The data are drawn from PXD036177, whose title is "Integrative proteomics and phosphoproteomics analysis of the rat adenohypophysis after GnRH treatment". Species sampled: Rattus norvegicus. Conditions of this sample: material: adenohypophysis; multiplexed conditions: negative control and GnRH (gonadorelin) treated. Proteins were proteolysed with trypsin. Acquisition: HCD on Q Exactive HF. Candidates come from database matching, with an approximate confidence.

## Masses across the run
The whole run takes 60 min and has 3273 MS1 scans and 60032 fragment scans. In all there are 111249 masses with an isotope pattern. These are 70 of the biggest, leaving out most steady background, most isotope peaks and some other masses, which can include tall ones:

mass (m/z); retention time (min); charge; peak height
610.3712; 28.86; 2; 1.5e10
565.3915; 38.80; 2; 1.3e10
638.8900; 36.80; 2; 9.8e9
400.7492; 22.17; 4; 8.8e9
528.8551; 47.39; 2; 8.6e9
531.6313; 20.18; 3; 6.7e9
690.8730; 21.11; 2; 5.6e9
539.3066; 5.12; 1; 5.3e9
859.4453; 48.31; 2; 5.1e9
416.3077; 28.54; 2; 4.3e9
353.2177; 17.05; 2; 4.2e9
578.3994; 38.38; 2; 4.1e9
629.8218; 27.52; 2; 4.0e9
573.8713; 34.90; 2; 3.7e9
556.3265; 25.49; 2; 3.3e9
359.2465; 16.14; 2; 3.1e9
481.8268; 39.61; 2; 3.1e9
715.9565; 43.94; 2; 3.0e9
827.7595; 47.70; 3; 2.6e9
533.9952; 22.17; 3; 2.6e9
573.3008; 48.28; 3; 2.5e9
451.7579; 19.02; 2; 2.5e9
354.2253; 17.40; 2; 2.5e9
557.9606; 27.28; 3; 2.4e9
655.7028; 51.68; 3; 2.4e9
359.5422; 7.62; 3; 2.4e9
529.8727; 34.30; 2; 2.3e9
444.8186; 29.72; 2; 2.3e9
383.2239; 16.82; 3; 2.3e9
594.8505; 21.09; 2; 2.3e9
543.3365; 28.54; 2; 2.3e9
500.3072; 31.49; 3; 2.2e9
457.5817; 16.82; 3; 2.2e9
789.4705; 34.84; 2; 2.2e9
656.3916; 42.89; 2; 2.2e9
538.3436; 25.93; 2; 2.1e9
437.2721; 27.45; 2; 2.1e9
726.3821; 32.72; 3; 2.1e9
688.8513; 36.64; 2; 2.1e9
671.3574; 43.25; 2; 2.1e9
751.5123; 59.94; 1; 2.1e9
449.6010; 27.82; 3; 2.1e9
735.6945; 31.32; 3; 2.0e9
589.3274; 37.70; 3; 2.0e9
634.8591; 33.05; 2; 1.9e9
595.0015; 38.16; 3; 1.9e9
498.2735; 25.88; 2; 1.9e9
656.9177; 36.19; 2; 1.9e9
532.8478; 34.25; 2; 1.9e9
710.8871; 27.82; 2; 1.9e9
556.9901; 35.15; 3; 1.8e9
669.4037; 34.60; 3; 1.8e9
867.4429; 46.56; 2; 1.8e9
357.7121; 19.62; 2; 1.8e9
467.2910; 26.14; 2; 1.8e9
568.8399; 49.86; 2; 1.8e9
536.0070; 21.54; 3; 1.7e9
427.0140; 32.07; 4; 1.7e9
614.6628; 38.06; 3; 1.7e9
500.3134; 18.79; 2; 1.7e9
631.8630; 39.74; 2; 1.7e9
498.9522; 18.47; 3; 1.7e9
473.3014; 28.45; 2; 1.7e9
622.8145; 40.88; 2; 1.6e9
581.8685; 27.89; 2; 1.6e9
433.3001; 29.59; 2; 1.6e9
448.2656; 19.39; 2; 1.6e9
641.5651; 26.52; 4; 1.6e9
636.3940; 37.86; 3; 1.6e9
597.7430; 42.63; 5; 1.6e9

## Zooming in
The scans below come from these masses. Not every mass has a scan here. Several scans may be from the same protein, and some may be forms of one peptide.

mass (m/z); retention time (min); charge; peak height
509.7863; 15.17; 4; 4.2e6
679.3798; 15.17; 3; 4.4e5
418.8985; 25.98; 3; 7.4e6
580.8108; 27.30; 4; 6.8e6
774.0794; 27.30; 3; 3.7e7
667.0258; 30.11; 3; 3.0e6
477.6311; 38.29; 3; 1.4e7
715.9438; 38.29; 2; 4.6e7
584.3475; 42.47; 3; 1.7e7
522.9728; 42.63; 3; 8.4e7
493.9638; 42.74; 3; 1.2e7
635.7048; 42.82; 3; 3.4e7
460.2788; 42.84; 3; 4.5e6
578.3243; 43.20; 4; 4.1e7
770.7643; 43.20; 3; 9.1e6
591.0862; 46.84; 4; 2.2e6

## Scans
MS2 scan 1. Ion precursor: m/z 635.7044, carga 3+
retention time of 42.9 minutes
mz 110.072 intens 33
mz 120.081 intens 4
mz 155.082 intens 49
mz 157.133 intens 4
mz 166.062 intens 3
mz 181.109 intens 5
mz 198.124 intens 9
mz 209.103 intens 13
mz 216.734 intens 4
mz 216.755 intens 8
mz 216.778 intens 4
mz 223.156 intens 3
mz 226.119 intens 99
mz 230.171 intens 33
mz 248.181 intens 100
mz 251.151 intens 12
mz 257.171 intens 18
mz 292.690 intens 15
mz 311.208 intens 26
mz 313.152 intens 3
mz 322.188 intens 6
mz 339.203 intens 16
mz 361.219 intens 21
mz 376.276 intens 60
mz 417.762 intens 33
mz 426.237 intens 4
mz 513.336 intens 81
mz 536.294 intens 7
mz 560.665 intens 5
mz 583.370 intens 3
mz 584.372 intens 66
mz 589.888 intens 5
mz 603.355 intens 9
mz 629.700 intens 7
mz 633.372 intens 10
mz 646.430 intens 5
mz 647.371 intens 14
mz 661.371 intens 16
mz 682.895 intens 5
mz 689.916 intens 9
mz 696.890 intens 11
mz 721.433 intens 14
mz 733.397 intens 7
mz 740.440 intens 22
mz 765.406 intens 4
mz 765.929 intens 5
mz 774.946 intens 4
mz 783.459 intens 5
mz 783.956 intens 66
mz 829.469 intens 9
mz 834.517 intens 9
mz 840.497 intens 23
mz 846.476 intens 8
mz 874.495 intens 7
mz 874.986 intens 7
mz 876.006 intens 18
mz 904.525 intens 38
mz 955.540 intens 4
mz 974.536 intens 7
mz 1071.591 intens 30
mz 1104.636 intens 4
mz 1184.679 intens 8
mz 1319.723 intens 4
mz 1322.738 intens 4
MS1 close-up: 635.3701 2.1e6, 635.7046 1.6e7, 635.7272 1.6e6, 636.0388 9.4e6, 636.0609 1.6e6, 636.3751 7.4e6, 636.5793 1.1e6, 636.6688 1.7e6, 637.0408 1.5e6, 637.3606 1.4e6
Top hit: [+229.1629]-PGALSTLSDLHAHK[+229.1629]
Assignment confidence: likely
From: Hemoglobin subunit alpha-1/2 (Hba1, P01946) (or a close relative), if the peptide is right
Ions assigned: y2 (513.336) | y3 (584.372) | y1 (376.276) | intact tag (230.171) | imm H (110.072) | y5^2 (417.762) | b9 (1071.591) | y4^2 (361.219) | y2^2 (257.171) | b11^2 (661.371) | y3^2 (292.690) | y4 (721.433) | b12^2 (696.890) | y5 (834.517) | b10 (1184.679) | precursor-H2O^3 (629.700) | internal LHA (322.188) | y10-H2O (1319.723)

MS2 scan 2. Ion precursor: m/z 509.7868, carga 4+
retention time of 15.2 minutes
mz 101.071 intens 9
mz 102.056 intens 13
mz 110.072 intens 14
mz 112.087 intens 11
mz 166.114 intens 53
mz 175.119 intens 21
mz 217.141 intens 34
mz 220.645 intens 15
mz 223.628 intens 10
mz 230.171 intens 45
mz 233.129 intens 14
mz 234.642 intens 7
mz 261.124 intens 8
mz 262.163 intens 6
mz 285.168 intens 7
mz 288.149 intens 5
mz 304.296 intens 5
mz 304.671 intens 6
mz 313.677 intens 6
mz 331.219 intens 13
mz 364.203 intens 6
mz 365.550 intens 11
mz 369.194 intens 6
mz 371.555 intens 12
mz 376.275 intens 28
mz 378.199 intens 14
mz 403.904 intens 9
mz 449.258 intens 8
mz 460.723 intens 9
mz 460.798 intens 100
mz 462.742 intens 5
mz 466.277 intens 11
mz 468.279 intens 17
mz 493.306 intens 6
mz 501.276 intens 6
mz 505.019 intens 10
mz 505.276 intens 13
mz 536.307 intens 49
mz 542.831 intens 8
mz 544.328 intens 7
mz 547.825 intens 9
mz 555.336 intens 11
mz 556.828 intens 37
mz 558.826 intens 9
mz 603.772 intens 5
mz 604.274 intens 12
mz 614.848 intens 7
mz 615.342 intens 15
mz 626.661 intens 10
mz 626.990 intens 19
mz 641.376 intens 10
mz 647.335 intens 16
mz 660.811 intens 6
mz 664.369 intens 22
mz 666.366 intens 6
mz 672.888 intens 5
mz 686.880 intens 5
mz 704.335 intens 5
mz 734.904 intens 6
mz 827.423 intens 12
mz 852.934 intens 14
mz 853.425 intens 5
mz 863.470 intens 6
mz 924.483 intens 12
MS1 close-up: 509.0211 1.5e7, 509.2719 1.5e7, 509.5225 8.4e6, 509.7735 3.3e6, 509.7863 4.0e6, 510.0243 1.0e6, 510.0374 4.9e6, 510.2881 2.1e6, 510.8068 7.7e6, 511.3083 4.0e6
Top hit: [+229.1629]-THTGEK[+229.1629]PYQC[+57.0215]K[+229.1629]
Assignment confidence: near certain
From: Zinc finger protein 709 like (Znf709l, A0ABK0M468)
Ions assigned: y2 (536.307) | intact tag (230.171) | b6^2 (556.828) | y1 (376.275) | y3 (664.369) | b2 (468.279) | y3-NH3 (647.335) | b5^2 (378.199) | imm H (110.072) | imm E (102.056) | b1 (331.219) | y5 (924.483) | b6^3 (371.555) | y4 (827.423) | y6^2 (641.376) | b7^3 (403.904) | imm Q (101.071) | b6-H2O^2 (547.825) | b3^2 (285.168) | internal GEK[+229.1629] (544.328) | b2^2 (234.642) | b5-H2O^2 (369.194) | b4^2 (313.677) | b4-H2O^2 (304.671) | b8^2 (686.880) | y5^2 (462.742)

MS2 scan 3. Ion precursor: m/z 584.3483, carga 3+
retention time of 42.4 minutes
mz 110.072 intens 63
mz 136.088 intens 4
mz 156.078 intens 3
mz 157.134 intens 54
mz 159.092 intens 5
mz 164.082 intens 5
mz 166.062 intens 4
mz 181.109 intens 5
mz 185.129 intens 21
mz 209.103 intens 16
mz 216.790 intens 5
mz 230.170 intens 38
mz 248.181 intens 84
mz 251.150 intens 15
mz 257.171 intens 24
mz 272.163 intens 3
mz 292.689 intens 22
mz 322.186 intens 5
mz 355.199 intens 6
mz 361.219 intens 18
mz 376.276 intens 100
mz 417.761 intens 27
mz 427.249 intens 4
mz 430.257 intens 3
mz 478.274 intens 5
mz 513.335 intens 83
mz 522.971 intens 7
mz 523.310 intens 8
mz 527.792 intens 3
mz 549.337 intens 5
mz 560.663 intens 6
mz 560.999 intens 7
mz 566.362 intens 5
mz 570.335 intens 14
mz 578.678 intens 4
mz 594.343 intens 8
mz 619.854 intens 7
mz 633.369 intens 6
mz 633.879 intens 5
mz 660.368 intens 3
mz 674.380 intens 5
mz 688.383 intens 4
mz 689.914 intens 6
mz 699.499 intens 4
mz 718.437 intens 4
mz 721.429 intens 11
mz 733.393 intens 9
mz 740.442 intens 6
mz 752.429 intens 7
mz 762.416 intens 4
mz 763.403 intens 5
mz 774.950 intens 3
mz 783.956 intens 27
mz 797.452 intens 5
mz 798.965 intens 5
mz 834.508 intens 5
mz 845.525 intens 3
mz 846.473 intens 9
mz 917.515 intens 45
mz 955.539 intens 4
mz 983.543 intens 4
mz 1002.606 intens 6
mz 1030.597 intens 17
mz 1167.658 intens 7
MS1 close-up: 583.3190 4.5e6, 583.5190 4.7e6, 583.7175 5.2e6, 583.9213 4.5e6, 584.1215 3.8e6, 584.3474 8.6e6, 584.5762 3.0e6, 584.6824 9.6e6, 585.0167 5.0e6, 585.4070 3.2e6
Top hit: [+229.1629]-ALSTLSDLHAHK[+229.1629]
Assignment confidence: toss-up
From: Hemoglobin subunit alpha-1/2 (Hba1, P01946) (or a close relative), if the peptide is right
Ions assigned: y1 (376.276) | y2 (513.335) | imm H (110.072) | b7 (917.515) | intact tag (230.170) | y5^2 (417.761) | y2^2 (257.171) | y3^2 (292.689) | y4^2 (361.219) | b8 (1030.597) | internal HA (209.103) | internal LH (251.150) | y4 (721.429) | b9 (1167.658) | b10^2 (619.854) | a8 (1002.606) | internal LHA (322.186) | y5 (834.508) | internal HA-CO (181.109) | y3-H2O (566.362) | b11^2 (688.383) | y10-H2O^2 (660.368)

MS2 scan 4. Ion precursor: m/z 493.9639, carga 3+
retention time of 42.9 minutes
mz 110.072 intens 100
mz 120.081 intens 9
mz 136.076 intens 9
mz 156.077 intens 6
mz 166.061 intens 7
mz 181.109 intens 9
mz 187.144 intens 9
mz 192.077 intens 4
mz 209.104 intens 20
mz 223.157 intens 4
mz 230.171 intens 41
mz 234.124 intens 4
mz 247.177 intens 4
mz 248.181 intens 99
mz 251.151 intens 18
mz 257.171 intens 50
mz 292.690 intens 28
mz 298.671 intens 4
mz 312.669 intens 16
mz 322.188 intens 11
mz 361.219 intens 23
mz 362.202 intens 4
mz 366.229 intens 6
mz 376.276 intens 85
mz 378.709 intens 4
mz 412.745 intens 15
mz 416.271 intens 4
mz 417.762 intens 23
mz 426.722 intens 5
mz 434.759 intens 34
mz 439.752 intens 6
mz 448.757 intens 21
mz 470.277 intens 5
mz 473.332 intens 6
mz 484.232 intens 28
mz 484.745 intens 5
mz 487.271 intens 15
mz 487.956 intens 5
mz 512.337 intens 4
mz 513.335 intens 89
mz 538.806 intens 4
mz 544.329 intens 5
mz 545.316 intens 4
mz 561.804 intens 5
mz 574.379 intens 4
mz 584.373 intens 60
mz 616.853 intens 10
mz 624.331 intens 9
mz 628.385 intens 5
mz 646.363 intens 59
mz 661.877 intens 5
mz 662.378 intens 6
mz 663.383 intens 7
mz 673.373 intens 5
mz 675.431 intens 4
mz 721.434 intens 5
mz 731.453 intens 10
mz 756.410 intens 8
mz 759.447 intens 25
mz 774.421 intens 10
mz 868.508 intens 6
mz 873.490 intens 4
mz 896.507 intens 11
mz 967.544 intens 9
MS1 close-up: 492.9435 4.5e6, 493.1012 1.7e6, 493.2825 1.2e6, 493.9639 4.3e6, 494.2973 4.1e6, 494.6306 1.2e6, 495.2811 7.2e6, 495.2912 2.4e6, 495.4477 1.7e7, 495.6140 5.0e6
Top hit: [+229.1629]-TLSDLHAHK[+229.1629]
Assignment confidence: very likely
From: Hemoglobin subunit alpha-1/2 (Hba1, P01946) (or a close relative)
Ions assigned: imm H (110.072) | y2 (513.335) | y1 (376.276) | y3 (584.373) | b4 (646.363) | y2^2 (257.171) | intact tag (230.171) | y3^2 (292.690) | b5 (759.447) | y5^2 (417.762) | y4^2 (361.219) | b6^2 (448.757) | internal HA (209.104) | internal LH (251.151) | b6 (896.507) | internal LHA (322.188) | a5 (731.453) | internal HA-CO (181.109) | b7 (967.544) | a6 (868.508) | b6-H2O^2 (439.752) | y4 (721.434) | precursor-H2O^3 (487.956) | internal LH-CO (223.157)

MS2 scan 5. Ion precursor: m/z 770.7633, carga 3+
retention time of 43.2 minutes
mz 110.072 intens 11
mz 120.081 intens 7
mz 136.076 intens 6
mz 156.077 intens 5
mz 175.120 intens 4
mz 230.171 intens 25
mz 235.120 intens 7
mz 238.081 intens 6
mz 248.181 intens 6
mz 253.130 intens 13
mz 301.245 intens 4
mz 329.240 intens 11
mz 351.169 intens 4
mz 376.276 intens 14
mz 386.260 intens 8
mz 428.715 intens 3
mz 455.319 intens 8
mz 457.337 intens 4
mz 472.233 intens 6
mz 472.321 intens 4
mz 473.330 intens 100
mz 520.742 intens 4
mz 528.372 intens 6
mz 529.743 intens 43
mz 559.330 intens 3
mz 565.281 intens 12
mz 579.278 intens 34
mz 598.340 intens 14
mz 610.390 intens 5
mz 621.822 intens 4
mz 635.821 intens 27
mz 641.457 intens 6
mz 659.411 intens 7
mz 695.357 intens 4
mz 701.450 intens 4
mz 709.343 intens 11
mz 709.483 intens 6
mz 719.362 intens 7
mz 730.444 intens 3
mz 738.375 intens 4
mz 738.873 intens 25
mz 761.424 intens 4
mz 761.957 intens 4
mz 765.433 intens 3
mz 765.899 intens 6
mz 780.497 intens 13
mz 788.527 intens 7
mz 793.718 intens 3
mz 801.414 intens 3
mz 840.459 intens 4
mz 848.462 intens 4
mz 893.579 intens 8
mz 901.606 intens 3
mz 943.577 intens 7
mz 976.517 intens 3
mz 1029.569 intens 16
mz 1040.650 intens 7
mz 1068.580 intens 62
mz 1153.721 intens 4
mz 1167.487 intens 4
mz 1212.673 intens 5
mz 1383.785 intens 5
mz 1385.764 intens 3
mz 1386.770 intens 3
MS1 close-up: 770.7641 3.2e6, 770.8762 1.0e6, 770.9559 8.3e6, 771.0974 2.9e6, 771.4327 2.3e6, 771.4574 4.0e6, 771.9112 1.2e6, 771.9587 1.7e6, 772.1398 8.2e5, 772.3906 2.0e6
Top hit: [+229.1629]-ETVC[+57.0215]HSDVLFLAVK[+229.1629]PH
Assignment confidence: near certain
From: Pyrroline-5-carboxylate reductase (Pycr1, A0ABK0LMJ1)
Ions assigned: b7^2 (529.743) | b8^2 (579.278) | b9^2 (635.821) | intact tag (230.171) | b14^2 (1029.569) | y5 (780.497) | y2 (253.130) | imm H (110.072) | y6 (893.579) | y7 (1040.650) | imm F (120.081) | b4 (719.362) | y2-H2O (235.120) | b11^2 (765.899) | internal AVK[+229.1629] (528.372) | b6^2 (472.233) | internal LAVK[+229.1629] (641.457) | y3 (610.390) | y1 (156.077) | b7-H2O^2 (520.742) | y8 (1153.721) | b3 (559.330) | b5^2 (428.715) | b12^2 (801.414)

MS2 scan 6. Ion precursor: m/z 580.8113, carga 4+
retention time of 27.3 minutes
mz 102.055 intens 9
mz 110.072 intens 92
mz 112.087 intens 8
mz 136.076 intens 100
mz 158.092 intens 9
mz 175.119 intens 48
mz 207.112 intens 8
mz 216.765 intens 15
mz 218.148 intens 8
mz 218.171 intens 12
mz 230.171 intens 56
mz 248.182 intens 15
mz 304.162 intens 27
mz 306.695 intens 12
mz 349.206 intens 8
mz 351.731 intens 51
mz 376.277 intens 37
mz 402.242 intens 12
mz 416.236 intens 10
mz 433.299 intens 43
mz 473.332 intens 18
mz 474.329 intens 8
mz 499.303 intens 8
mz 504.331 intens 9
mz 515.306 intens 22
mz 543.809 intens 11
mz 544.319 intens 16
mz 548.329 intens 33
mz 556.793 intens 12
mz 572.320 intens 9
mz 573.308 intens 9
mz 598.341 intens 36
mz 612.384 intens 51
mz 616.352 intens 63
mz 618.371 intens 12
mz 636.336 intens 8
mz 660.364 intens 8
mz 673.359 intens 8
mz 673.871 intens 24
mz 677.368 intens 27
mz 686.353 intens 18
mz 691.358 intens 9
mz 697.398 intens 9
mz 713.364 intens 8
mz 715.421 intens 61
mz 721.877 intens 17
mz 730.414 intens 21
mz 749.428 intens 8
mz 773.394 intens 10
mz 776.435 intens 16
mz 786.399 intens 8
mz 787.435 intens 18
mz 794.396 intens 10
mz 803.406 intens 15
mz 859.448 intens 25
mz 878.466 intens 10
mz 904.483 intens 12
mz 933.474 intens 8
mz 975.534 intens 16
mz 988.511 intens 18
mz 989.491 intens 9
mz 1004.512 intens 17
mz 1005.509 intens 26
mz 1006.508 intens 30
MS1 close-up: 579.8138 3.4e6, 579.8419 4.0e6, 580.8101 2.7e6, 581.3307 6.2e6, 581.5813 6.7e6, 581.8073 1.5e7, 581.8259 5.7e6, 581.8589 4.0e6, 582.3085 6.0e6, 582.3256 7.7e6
Top hit: [+229.1629]-EGVTVYATGTHAQVEDGK[+229.1629]
Assignment confidence: near certain
From: Pyrroline-5-carboxylate reductase (Pycr1, A0ABK0LMJ1)
Ions assigned: imm Y (136.076) | imm H (110.072) | b4 (616.352) | b5 (715.421) | intact tag (230.171) | y2 (433.299) | y1 (376.277) | b4-H2O (598.341) | y3 (548.329) | y4 (677.368) | b3 (515.306) | y11^2 (686.353) | y12^2 (721.877) | y7 (975.534) | y5 (776.435) | y13^2 (803.406) | y6 (904.483) | y8^2 (556.793) | y13-H2O^2 (794.396) | b2 (416.236) | b5-H2O (697.398) | imm E (102.055) | b11^2 (673.359) | y12-NH3^2 (713.364)

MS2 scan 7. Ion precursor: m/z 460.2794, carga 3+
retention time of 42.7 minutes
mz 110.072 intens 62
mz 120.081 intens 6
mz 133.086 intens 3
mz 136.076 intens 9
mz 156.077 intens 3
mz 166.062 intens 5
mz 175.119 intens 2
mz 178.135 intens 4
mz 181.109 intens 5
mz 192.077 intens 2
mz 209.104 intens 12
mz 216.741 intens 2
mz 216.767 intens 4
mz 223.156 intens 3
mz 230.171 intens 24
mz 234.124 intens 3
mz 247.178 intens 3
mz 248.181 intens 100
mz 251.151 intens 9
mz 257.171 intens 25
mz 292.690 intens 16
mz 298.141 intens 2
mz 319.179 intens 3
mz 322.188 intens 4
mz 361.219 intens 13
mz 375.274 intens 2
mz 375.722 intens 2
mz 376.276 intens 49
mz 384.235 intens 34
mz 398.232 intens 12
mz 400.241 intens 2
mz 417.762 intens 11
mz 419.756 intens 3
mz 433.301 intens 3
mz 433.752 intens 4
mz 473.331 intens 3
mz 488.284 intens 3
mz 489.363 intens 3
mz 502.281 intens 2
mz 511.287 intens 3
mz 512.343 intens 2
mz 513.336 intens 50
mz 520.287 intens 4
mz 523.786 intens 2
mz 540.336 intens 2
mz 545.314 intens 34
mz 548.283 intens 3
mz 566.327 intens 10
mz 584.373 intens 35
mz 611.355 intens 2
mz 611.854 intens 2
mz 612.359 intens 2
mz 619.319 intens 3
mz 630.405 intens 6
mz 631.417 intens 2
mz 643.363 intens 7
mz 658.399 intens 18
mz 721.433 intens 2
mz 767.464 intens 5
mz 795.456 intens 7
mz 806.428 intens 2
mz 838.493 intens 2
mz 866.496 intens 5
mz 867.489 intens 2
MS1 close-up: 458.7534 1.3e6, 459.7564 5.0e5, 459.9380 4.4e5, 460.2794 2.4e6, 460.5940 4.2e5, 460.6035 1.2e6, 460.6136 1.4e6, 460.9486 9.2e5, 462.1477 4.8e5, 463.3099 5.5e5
Compared with scan 4, the neutral mass is about 101.05 Da lighter. Recurring here: scan 4's y1, y2, y2^2, y3, y3^2, y4, y4^2 and y5^2. Shifted by that mass, divided by the ion's charge: that scan's b4 to 545.314 (b3 here), b5 to 658.399 (b4 here), b6 to 795.456 (b5 here), b6^2 to 398.232 (b5^2 here), b7 to 866.496 (b6 here).
Top hit: [+229.1629]-LSDLHAHK[+229.1629]
Assignment confidence: very likely
From: Hemoglobin subunit alpha-1/2 (Hba1, P01946) (or a close relative)
Ions assigned: imm H (110.072) | y2 (513.336) | y1 (376.276) | y3 (584.373) | b3 (545.314) | y2^2 (257.171) | intact tag (230.171) | b4 (658.399) | y3^2 (292.690) | y4^2 (361.219) | internal HA (209.104) | b5^2 (398.232) | y5^2 (417.762) | internal LH (251.151) | b5 (795.456) | a4 (630.405) | internal HA-CO (181.109) | b6 (866.496) | a5 (767.464) | internal LHA (322.188) | b6^2 (433.752) | internal LH-CO (223.156) | y4 (721.433) | b7^2 (502.281)

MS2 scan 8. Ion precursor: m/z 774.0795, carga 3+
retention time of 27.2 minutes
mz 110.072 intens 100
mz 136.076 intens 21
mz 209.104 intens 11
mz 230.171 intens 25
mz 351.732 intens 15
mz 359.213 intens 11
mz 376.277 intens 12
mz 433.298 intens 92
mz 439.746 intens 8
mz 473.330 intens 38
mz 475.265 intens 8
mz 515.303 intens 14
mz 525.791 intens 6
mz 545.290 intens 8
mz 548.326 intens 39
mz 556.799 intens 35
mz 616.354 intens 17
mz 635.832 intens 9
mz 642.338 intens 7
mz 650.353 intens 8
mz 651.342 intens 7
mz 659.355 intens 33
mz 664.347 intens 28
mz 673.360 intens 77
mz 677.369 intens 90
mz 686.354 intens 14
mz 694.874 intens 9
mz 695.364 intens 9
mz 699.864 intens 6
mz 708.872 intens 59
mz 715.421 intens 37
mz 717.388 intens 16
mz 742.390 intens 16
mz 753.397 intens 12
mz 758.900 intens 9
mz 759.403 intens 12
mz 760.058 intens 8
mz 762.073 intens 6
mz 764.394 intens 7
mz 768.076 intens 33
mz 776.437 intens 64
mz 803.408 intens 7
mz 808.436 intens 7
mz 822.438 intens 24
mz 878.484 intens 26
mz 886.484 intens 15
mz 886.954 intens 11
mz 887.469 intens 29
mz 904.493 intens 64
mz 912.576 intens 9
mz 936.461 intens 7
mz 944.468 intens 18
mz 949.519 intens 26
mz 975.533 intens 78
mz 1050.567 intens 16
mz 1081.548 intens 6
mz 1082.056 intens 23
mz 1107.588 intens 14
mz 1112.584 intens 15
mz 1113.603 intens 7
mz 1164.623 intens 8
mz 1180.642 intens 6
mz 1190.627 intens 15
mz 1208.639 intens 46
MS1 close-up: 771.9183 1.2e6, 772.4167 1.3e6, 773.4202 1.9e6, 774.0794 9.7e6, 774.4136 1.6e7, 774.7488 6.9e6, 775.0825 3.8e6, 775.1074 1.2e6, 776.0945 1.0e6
The same neutral mass as scan 6, at another charge and at about the same time. Recurring here: scan 6's y3, y4, y5, y6, y7, y8^2, y11^2 and y13^2.
Top hit: [+229.1629]-EGVTVYATGTHAQVEDGK[+229.1629]
Assignment confidence: near certain
From: Pyrroline-5-carboxylate reductase (Pycr1, A0ABK0LMJ1)
Ions assigned: imm H (110.072) | y2 (433.298) | y4 (677.369) | y7 (975.533) | b11^2 (673.360) | y5 (776.437) | y6 (904.493) | b12^2 (708.872) | b10 (1208.639) | y3 (548.326) | b5 (715.421) | y8^2 (556.799) | precursor-H2O^3 (768.076) | y4-H2O (659.355) | y6-NH3 (887.469) | b11-H2O^2 (664.347) | b6 (878.484) | b7 (949.519) | intact tag (230.171) | b14^2 (822.438) | imm Y (136.076) | b16^2 (944.468) | b4 (616.354) | b8 (1050.567) | y6-H2O (886.484) | y8 (1112.584) | b10-H2O (1190.627) | b3 (515.303) | y11^2 (686.354) | b9 (1107.588) | y5-NH3 (759.403) | y1 (376.277) | internal HA (209.104) | b1 (359.213) | b15^2 (886.954) | y10^2 (635.832) | b13-NH3^2 (764.394) | y13^2 (803.408) | b12-H2O^2 (699.864) | a10 (1180.642)

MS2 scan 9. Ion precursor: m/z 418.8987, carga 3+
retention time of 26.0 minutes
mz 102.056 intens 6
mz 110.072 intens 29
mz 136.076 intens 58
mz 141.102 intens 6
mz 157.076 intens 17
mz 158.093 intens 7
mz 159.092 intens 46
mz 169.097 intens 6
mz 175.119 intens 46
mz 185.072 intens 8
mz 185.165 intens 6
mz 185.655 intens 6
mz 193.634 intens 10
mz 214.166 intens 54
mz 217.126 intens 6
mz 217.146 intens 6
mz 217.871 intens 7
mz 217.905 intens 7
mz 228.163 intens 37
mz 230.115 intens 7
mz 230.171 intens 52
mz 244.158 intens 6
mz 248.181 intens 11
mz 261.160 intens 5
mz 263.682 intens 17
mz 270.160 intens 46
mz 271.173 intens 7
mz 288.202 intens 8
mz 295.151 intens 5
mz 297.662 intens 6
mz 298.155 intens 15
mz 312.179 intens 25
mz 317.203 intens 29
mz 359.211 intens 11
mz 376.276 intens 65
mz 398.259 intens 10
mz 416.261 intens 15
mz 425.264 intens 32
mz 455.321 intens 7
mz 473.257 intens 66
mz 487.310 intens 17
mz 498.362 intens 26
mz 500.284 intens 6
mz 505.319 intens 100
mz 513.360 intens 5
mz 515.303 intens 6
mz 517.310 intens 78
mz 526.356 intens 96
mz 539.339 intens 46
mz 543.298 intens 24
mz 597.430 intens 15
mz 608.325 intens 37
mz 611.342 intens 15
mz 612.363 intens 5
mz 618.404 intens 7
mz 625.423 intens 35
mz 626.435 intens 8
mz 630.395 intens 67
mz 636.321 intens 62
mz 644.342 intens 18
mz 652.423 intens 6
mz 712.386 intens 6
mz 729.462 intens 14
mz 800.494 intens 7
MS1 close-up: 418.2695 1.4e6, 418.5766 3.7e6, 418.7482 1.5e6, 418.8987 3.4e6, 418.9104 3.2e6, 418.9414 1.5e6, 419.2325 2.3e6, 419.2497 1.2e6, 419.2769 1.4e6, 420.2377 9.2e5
Top hit: [+229.1629]-SPETWIHR
Assignment confidence: near certain
From: Protein prenyltransferase alpha subunit repeat containing 1 (Ptar1, D3ZWG9)
Ions assigned: intact tag (230.171) | imm W (159.092) | y1 (175.119) | y3 (425.264) | imm H (110.072) | b1 (317.203) | y2 (312.179) | b3 (543.298) | b4 (644.342) | y4 (611.342) | y1-NH3 (158.093) | a3 (515.303) | imm E (102.056) | y5 (712.386) | y4-NH3^2 (297.662) | y2-NH3 (295.151)

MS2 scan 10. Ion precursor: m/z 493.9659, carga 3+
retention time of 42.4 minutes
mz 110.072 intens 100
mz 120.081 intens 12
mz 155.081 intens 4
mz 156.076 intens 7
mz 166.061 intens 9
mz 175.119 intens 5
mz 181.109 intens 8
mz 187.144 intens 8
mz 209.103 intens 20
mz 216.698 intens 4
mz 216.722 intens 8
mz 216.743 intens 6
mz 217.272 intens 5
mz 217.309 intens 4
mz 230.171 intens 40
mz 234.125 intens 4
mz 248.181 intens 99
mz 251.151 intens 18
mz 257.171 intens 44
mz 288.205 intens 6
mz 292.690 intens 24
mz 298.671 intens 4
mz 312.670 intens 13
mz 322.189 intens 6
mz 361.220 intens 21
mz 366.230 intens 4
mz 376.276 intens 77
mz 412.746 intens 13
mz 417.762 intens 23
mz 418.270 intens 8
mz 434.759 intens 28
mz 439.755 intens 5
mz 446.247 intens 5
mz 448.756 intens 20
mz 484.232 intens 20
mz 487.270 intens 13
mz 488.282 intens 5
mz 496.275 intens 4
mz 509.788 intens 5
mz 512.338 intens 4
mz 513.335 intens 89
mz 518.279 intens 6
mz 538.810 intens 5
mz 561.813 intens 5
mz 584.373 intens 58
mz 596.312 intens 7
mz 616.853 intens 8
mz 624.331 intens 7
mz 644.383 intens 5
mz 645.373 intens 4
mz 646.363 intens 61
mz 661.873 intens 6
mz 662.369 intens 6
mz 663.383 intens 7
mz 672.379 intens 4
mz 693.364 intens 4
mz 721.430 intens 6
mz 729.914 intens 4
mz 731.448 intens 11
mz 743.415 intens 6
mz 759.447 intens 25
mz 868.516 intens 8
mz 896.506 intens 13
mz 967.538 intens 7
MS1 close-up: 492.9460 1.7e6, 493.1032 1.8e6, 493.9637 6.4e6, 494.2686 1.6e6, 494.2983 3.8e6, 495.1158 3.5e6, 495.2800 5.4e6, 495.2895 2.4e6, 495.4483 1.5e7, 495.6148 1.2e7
The same precursor as scan 4. The peaks in common include that scan's y1, y2, y2^2, y3, y3^2, y4, y4^2 and y5^2.
Top hit: [+229.1629]-TLSDLHAHK[+229.1629]
Assignment confidence: very likely
From: Hemoglobin subunit alpha-1/2 (Hba1, P01946) (or a close relative)
Ions assigned: imm H (110.072) | y2 (513.335) | y1 (376.276) | b4 (646.363) | y3 (584.373) | y2^2 (257.171) | intact tag (230.171) | b5 (759.447) | y3^2 (292.690) | y5^2 (417.762) | y4^2 (361.220) | b6^2 (448.756) | internal HA (209.103) | internal LH (251.151) | b6 (896.506) | a5 (731.448) | internal HA-CO (181.109) | a6 (868.516) | b7 (967.538) | y4 (721.430) | internal LHA (322.189) | b6-H2O^2 (439.755) | precursor-NH3^3 (488.282) | y7-H2O^2 (509.788)

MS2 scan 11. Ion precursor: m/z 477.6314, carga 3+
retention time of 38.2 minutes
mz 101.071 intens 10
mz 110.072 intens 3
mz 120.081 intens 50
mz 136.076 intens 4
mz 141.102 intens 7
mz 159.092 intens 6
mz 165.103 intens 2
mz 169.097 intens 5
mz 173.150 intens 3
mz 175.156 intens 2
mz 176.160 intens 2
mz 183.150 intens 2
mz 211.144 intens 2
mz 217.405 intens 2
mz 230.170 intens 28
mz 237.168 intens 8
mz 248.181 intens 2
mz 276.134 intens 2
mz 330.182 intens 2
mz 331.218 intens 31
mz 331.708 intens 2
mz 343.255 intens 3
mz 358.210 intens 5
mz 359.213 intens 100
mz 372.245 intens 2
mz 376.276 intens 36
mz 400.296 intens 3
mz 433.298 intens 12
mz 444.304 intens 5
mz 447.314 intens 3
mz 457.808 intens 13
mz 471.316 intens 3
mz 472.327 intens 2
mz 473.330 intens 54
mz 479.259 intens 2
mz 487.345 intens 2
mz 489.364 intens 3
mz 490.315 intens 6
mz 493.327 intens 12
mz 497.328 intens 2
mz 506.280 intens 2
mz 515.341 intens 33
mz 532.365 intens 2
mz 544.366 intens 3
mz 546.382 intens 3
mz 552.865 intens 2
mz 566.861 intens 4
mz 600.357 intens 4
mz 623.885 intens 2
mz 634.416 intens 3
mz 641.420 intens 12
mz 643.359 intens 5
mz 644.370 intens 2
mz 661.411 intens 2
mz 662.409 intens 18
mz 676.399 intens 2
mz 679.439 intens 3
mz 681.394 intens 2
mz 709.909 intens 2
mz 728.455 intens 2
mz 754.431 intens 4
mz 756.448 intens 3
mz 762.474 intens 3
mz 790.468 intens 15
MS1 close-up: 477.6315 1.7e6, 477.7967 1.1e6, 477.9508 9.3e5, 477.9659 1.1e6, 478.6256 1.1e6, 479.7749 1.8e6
Top hit: [+229.1629]-LTAFQPAPK[+229.1629]
Assignment confidence: near certain
From: Pyrroline-5-carboxylate reductase (Pycr1, A0ABK0LMJ1)
Ions assigned: y2 (473.330) | imm F (120.081) | y1 (376.276) | b3 (515.341) | intact tag (230.170) | b4 (662.409) | b5 (790.468) | y4 (641.420) | imm Q (101.071) | y2^2 (237.168) | internal PA-CO (141.102) | b2 (444.304) | internal PA (169.097) | y3 (544.366) | a4 (634.416) | b1 (343.255) | a5 (762.474) | internal FQ (276.134) | b3-H2O (497.328) | a3 (487.345)

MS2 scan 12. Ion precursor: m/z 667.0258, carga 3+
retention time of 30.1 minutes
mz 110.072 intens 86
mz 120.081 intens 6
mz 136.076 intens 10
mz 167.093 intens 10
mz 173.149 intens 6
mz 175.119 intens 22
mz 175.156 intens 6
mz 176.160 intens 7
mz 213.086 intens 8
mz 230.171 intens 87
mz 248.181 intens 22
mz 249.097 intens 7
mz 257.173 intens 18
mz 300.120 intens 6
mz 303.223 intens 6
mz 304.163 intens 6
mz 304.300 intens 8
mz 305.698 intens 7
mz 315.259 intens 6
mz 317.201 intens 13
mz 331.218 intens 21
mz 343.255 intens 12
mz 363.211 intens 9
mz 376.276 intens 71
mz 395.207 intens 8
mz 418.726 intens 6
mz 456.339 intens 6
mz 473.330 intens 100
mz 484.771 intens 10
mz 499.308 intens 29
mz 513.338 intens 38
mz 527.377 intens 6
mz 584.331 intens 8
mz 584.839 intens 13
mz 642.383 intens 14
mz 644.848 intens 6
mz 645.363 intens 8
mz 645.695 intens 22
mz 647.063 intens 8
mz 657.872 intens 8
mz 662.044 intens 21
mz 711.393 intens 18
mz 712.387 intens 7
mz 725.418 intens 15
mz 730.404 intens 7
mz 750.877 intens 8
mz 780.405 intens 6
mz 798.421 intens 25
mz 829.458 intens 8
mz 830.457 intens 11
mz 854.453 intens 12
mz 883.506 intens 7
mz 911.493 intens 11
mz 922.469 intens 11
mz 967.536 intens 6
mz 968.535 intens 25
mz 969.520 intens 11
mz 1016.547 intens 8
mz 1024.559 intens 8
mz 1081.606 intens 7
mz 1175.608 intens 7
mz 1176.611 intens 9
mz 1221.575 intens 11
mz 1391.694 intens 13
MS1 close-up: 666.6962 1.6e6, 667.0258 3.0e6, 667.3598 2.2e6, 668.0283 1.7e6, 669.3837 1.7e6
Top hit: [+229.1629]-TPAPDSLGLEM[+15.9949]EHK[+229.1629]
Assignment confidence: near certain
From: Protein prenyltransferase alpha subunit repeat containing 1 (Ptar1, D3ZWG9)
Ions assigned: intact tag (230.171) | imm H (110.072) | y1 (376.276) | y2 (513.338) | b3 (499.308) | b8 (968.535) | b6 (798.421) | precursor-CH4SO^3 (645.695) | b1 (331.218) | b5 (711.393) | y2^2 (257.173) | y4-CH4SO (725.418) | y3 (642.383) | y5-CH4SO (854.453) | b7 (911.493) | y4-CH4SO^2 (363.211) | y7-CH4SO (1024.559) | y11^2 (750.877) | y4^2 (395.207) | b9 (1081.606) | a7 (883.506) | internal PDS (300.120) | a1 (303.223) | y6-CH4SO (967.536) | b6-H2O (780.405) | y9^2 (644.848)

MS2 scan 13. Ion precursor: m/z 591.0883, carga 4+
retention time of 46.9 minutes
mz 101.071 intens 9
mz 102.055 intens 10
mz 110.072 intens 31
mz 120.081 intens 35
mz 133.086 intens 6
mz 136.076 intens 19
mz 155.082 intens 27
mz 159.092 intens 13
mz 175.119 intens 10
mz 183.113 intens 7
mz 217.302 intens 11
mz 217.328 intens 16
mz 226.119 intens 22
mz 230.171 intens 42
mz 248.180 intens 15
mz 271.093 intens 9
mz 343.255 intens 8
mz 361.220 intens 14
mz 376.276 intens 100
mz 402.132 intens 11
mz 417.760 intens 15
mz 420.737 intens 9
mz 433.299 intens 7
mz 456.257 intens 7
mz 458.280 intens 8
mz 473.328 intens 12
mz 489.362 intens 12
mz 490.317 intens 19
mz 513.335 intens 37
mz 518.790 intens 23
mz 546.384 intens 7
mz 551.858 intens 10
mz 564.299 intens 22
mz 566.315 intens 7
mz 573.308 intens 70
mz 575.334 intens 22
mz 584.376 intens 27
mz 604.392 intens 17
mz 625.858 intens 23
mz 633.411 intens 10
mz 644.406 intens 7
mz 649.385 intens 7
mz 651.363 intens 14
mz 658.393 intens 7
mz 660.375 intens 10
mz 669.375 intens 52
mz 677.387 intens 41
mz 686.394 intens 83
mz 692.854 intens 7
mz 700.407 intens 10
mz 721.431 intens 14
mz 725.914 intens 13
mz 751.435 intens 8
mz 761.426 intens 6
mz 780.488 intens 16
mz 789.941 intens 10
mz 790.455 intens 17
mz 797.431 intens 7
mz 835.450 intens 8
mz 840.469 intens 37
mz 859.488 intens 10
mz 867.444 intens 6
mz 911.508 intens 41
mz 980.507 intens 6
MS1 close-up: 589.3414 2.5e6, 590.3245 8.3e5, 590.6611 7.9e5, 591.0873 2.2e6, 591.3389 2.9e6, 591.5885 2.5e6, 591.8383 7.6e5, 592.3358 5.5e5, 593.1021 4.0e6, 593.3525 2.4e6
Compared with scan 10, the neutral mass is about 881.45 Da heavier. Shared peaks include that scan's y1, y2, y3, y4, y4^2 and y5^2.
Top hit: [+229.1629]-VEDLPGALSTLSDLHAHK[+229.1629]
Assignment confidence: near certain
From: Hemoglobin subunit alpha-1/2 (Hba1, P01946) (or a close relative)
Ions assigned: y1 (376.276) | b4 (686.394) | b3 (573.308) | y10^2 (669.375) | intact tag (230.171) | b7 (911.508) | y2 (513.335) | b6 (840.469) | imm H (110.072) | y3 (584.376) | internal PG (155.082) | y9^2 (625.858) | y7^2 (518.790) | y8^2 (575.334) | internal PGA (226.119) | y5^2 (417.760) | y4 (721.431) | y4^2 (361.220) | y11^2 (725.914) | y10-H2O^2 (660.375) | y13^2 (789.941) | imm E (102.055) | b2 (458.280) | y12^2 (761.426)

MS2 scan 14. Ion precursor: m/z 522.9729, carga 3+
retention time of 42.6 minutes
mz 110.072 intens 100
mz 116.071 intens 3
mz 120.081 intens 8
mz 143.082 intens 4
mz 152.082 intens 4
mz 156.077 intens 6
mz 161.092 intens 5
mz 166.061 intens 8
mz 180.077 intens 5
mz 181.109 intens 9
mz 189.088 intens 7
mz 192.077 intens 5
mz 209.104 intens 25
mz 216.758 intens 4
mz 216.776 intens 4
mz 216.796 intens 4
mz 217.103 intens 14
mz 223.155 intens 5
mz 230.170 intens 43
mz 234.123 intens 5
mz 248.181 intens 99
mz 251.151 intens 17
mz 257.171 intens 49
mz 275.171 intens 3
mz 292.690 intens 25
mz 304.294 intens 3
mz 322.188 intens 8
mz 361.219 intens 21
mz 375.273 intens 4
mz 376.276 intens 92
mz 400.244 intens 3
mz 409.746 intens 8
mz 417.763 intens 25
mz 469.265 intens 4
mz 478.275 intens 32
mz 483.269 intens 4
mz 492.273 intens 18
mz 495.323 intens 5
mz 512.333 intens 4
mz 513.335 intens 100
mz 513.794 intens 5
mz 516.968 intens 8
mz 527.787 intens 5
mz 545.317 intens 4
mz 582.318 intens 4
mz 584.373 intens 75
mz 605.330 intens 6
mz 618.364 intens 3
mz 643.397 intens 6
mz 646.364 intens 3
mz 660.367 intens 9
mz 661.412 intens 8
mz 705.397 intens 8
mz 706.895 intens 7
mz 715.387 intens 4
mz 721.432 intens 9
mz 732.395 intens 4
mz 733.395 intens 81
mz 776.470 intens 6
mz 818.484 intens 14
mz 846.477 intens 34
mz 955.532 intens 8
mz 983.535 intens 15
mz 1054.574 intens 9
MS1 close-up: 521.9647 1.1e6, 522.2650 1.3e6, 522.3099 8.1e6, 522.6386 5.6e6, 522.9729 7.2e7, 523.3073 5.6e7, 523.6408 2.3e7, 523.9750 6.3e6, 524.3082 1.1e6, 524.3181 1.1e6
Compared with scan 10, the neutral mass is about 87.02 Da heavier. Recurring here: scan 10's y1, y2, y2^2, y3, y3^2, y4, y4^2 and y5^2. Moved by the same mass, divided by the ion's charge: that scan's b4 to 733.395 (b5 here), b5 to 846.477 (b6 here), b6 to 983.535 (b7 here), b6^2 to 492.273 (b7^2 here), b7 to 1054.574 (b8 here).
Top hit: [+229.1629]-STLSDLHAHK[+229.1629]
Assignment confidence: near certain
From: Hemoglobin subunit alpha-1/2 (Hba1, P01946) (or a close relative)
Ions assigned: y2 (513.335) | imm H (110.072) | y1 (376.276) | b5 (733.395) | y3 (584.373) | y2^2 (257.171) | intact tag (230.170) | b6 (846.477) | y3^2 (292.690) | internal HA (209.104) | y5^2 (417.763) | y4^2 (361.219) | b7^2 (492.273) | internal LH (251.151) | b7 (983.535) | a6 (818.484) | internal HA-CO (181.109) | y4 (721.432) | b8 (1054.574) | internal LHA (322.188) | a5 (705.397) | precursor-H2O^3 (516.968) | internal LH-CO (223.155) | b8^2 (527.787) | y2-H2O (495.323) | b7-H2O^2 (483.269) | b5-H2O (715.387) | b4 (618.364) | b2-H2O (400.244)

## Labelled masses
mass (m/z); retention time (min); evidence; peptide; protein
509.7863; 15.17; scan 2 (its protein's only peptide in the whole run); [+229.1629]-THTGEK[+229.1629]PYQC[+57.0215]K[+229.1629]; Znf709l (rests on one peptide)
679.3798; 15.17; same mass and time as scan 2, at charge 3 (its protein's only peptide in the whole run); [+229.1629]-THTGEK[+229.1629]PYQC[+57.0215]K[+229.1629]; Znf709l (rests on one peptide)
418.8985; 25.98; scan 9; [+229.1629]-SPETWIHR; Ptar1
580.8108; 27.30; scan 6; [+229.1629]-EGVTVYATGTHAQVEDGK[+229.1629]; Pycr1
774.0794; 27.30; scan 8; [+229.1629]-EGVTVYATGTHAQVEDGK[+229.1629]; Pycr1
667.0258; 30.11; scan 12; [+229.1629]-TPAPDSLGLEM[+15.9949]EHK[+229.1629]; Ptar1
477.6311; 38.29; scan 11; [+229.1629]-LTAFQPAPK[+229.1629]; Pycr1
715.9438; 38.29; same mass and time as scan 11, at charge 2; [+229.1629]-LTAFQPAPK[+229.1629]; Pycr1
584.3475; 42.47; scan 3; [+229.1629]-ALSTLSDLHAHK[+229.1629] (only a guess); Hba1 (or a close relative), if the peptide is right
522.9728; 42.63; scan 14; [+229.1629]-STLSDLHAHK[+229.1629]; Hba1 (or a close relative)
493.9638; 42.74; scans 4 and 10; [+229.1629]-TLSDLHAHK[+229.1629]; Hba1 (or a close relative)
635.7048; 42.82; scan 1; [+229.1629]-PGALSTLSDLHAHK[+229.1629] (uncertain); Hba1 (or a close relative), if the peptide is right
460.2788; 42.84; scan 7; [+229.1629]-LSDLHAHK[+229.1629]; Hba1 (or a close relative)
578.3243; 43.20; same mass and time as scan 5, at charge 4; [+229.1629]-ETVC[+57.0215]HSDVLFLAVK[+229.1629]PH; Pycr1
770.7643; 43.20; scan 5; [+229.1629]-ETVC[+57.0215]HSDVLFLAVK[+229.1629]PH; Pycr1
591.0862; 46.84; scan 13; [+229.1629]-VEDLPGALSTLSDLHAHK[+229.1629]; Hba1 (or a close relative)

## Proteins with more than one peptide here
- Scans 4, 7, 10, 13 and 14: 4 peptides of Hemoglobin subunit alpha-1/2 (Hba1, P01946). These scans cover residues 74-91 of its 142 residues. Scans 1 and 3 may belong here too.
- Scans 5, 6, 8 and 11: 3 peptides of Pyrroline-5-carboxylate reductase (Pycr1, A0ABK0LMJ1). These scans cover residues 132-147, 182-190 and 204-221 of its 431 residues.
- Scans 9 and 12: 2 peptides of Protein prenyltransferase alpha subunit repeat containing 1 (Ptar1, D3ZWG9). These scans cover residues 220-227 and 466-479 of its 509 residues.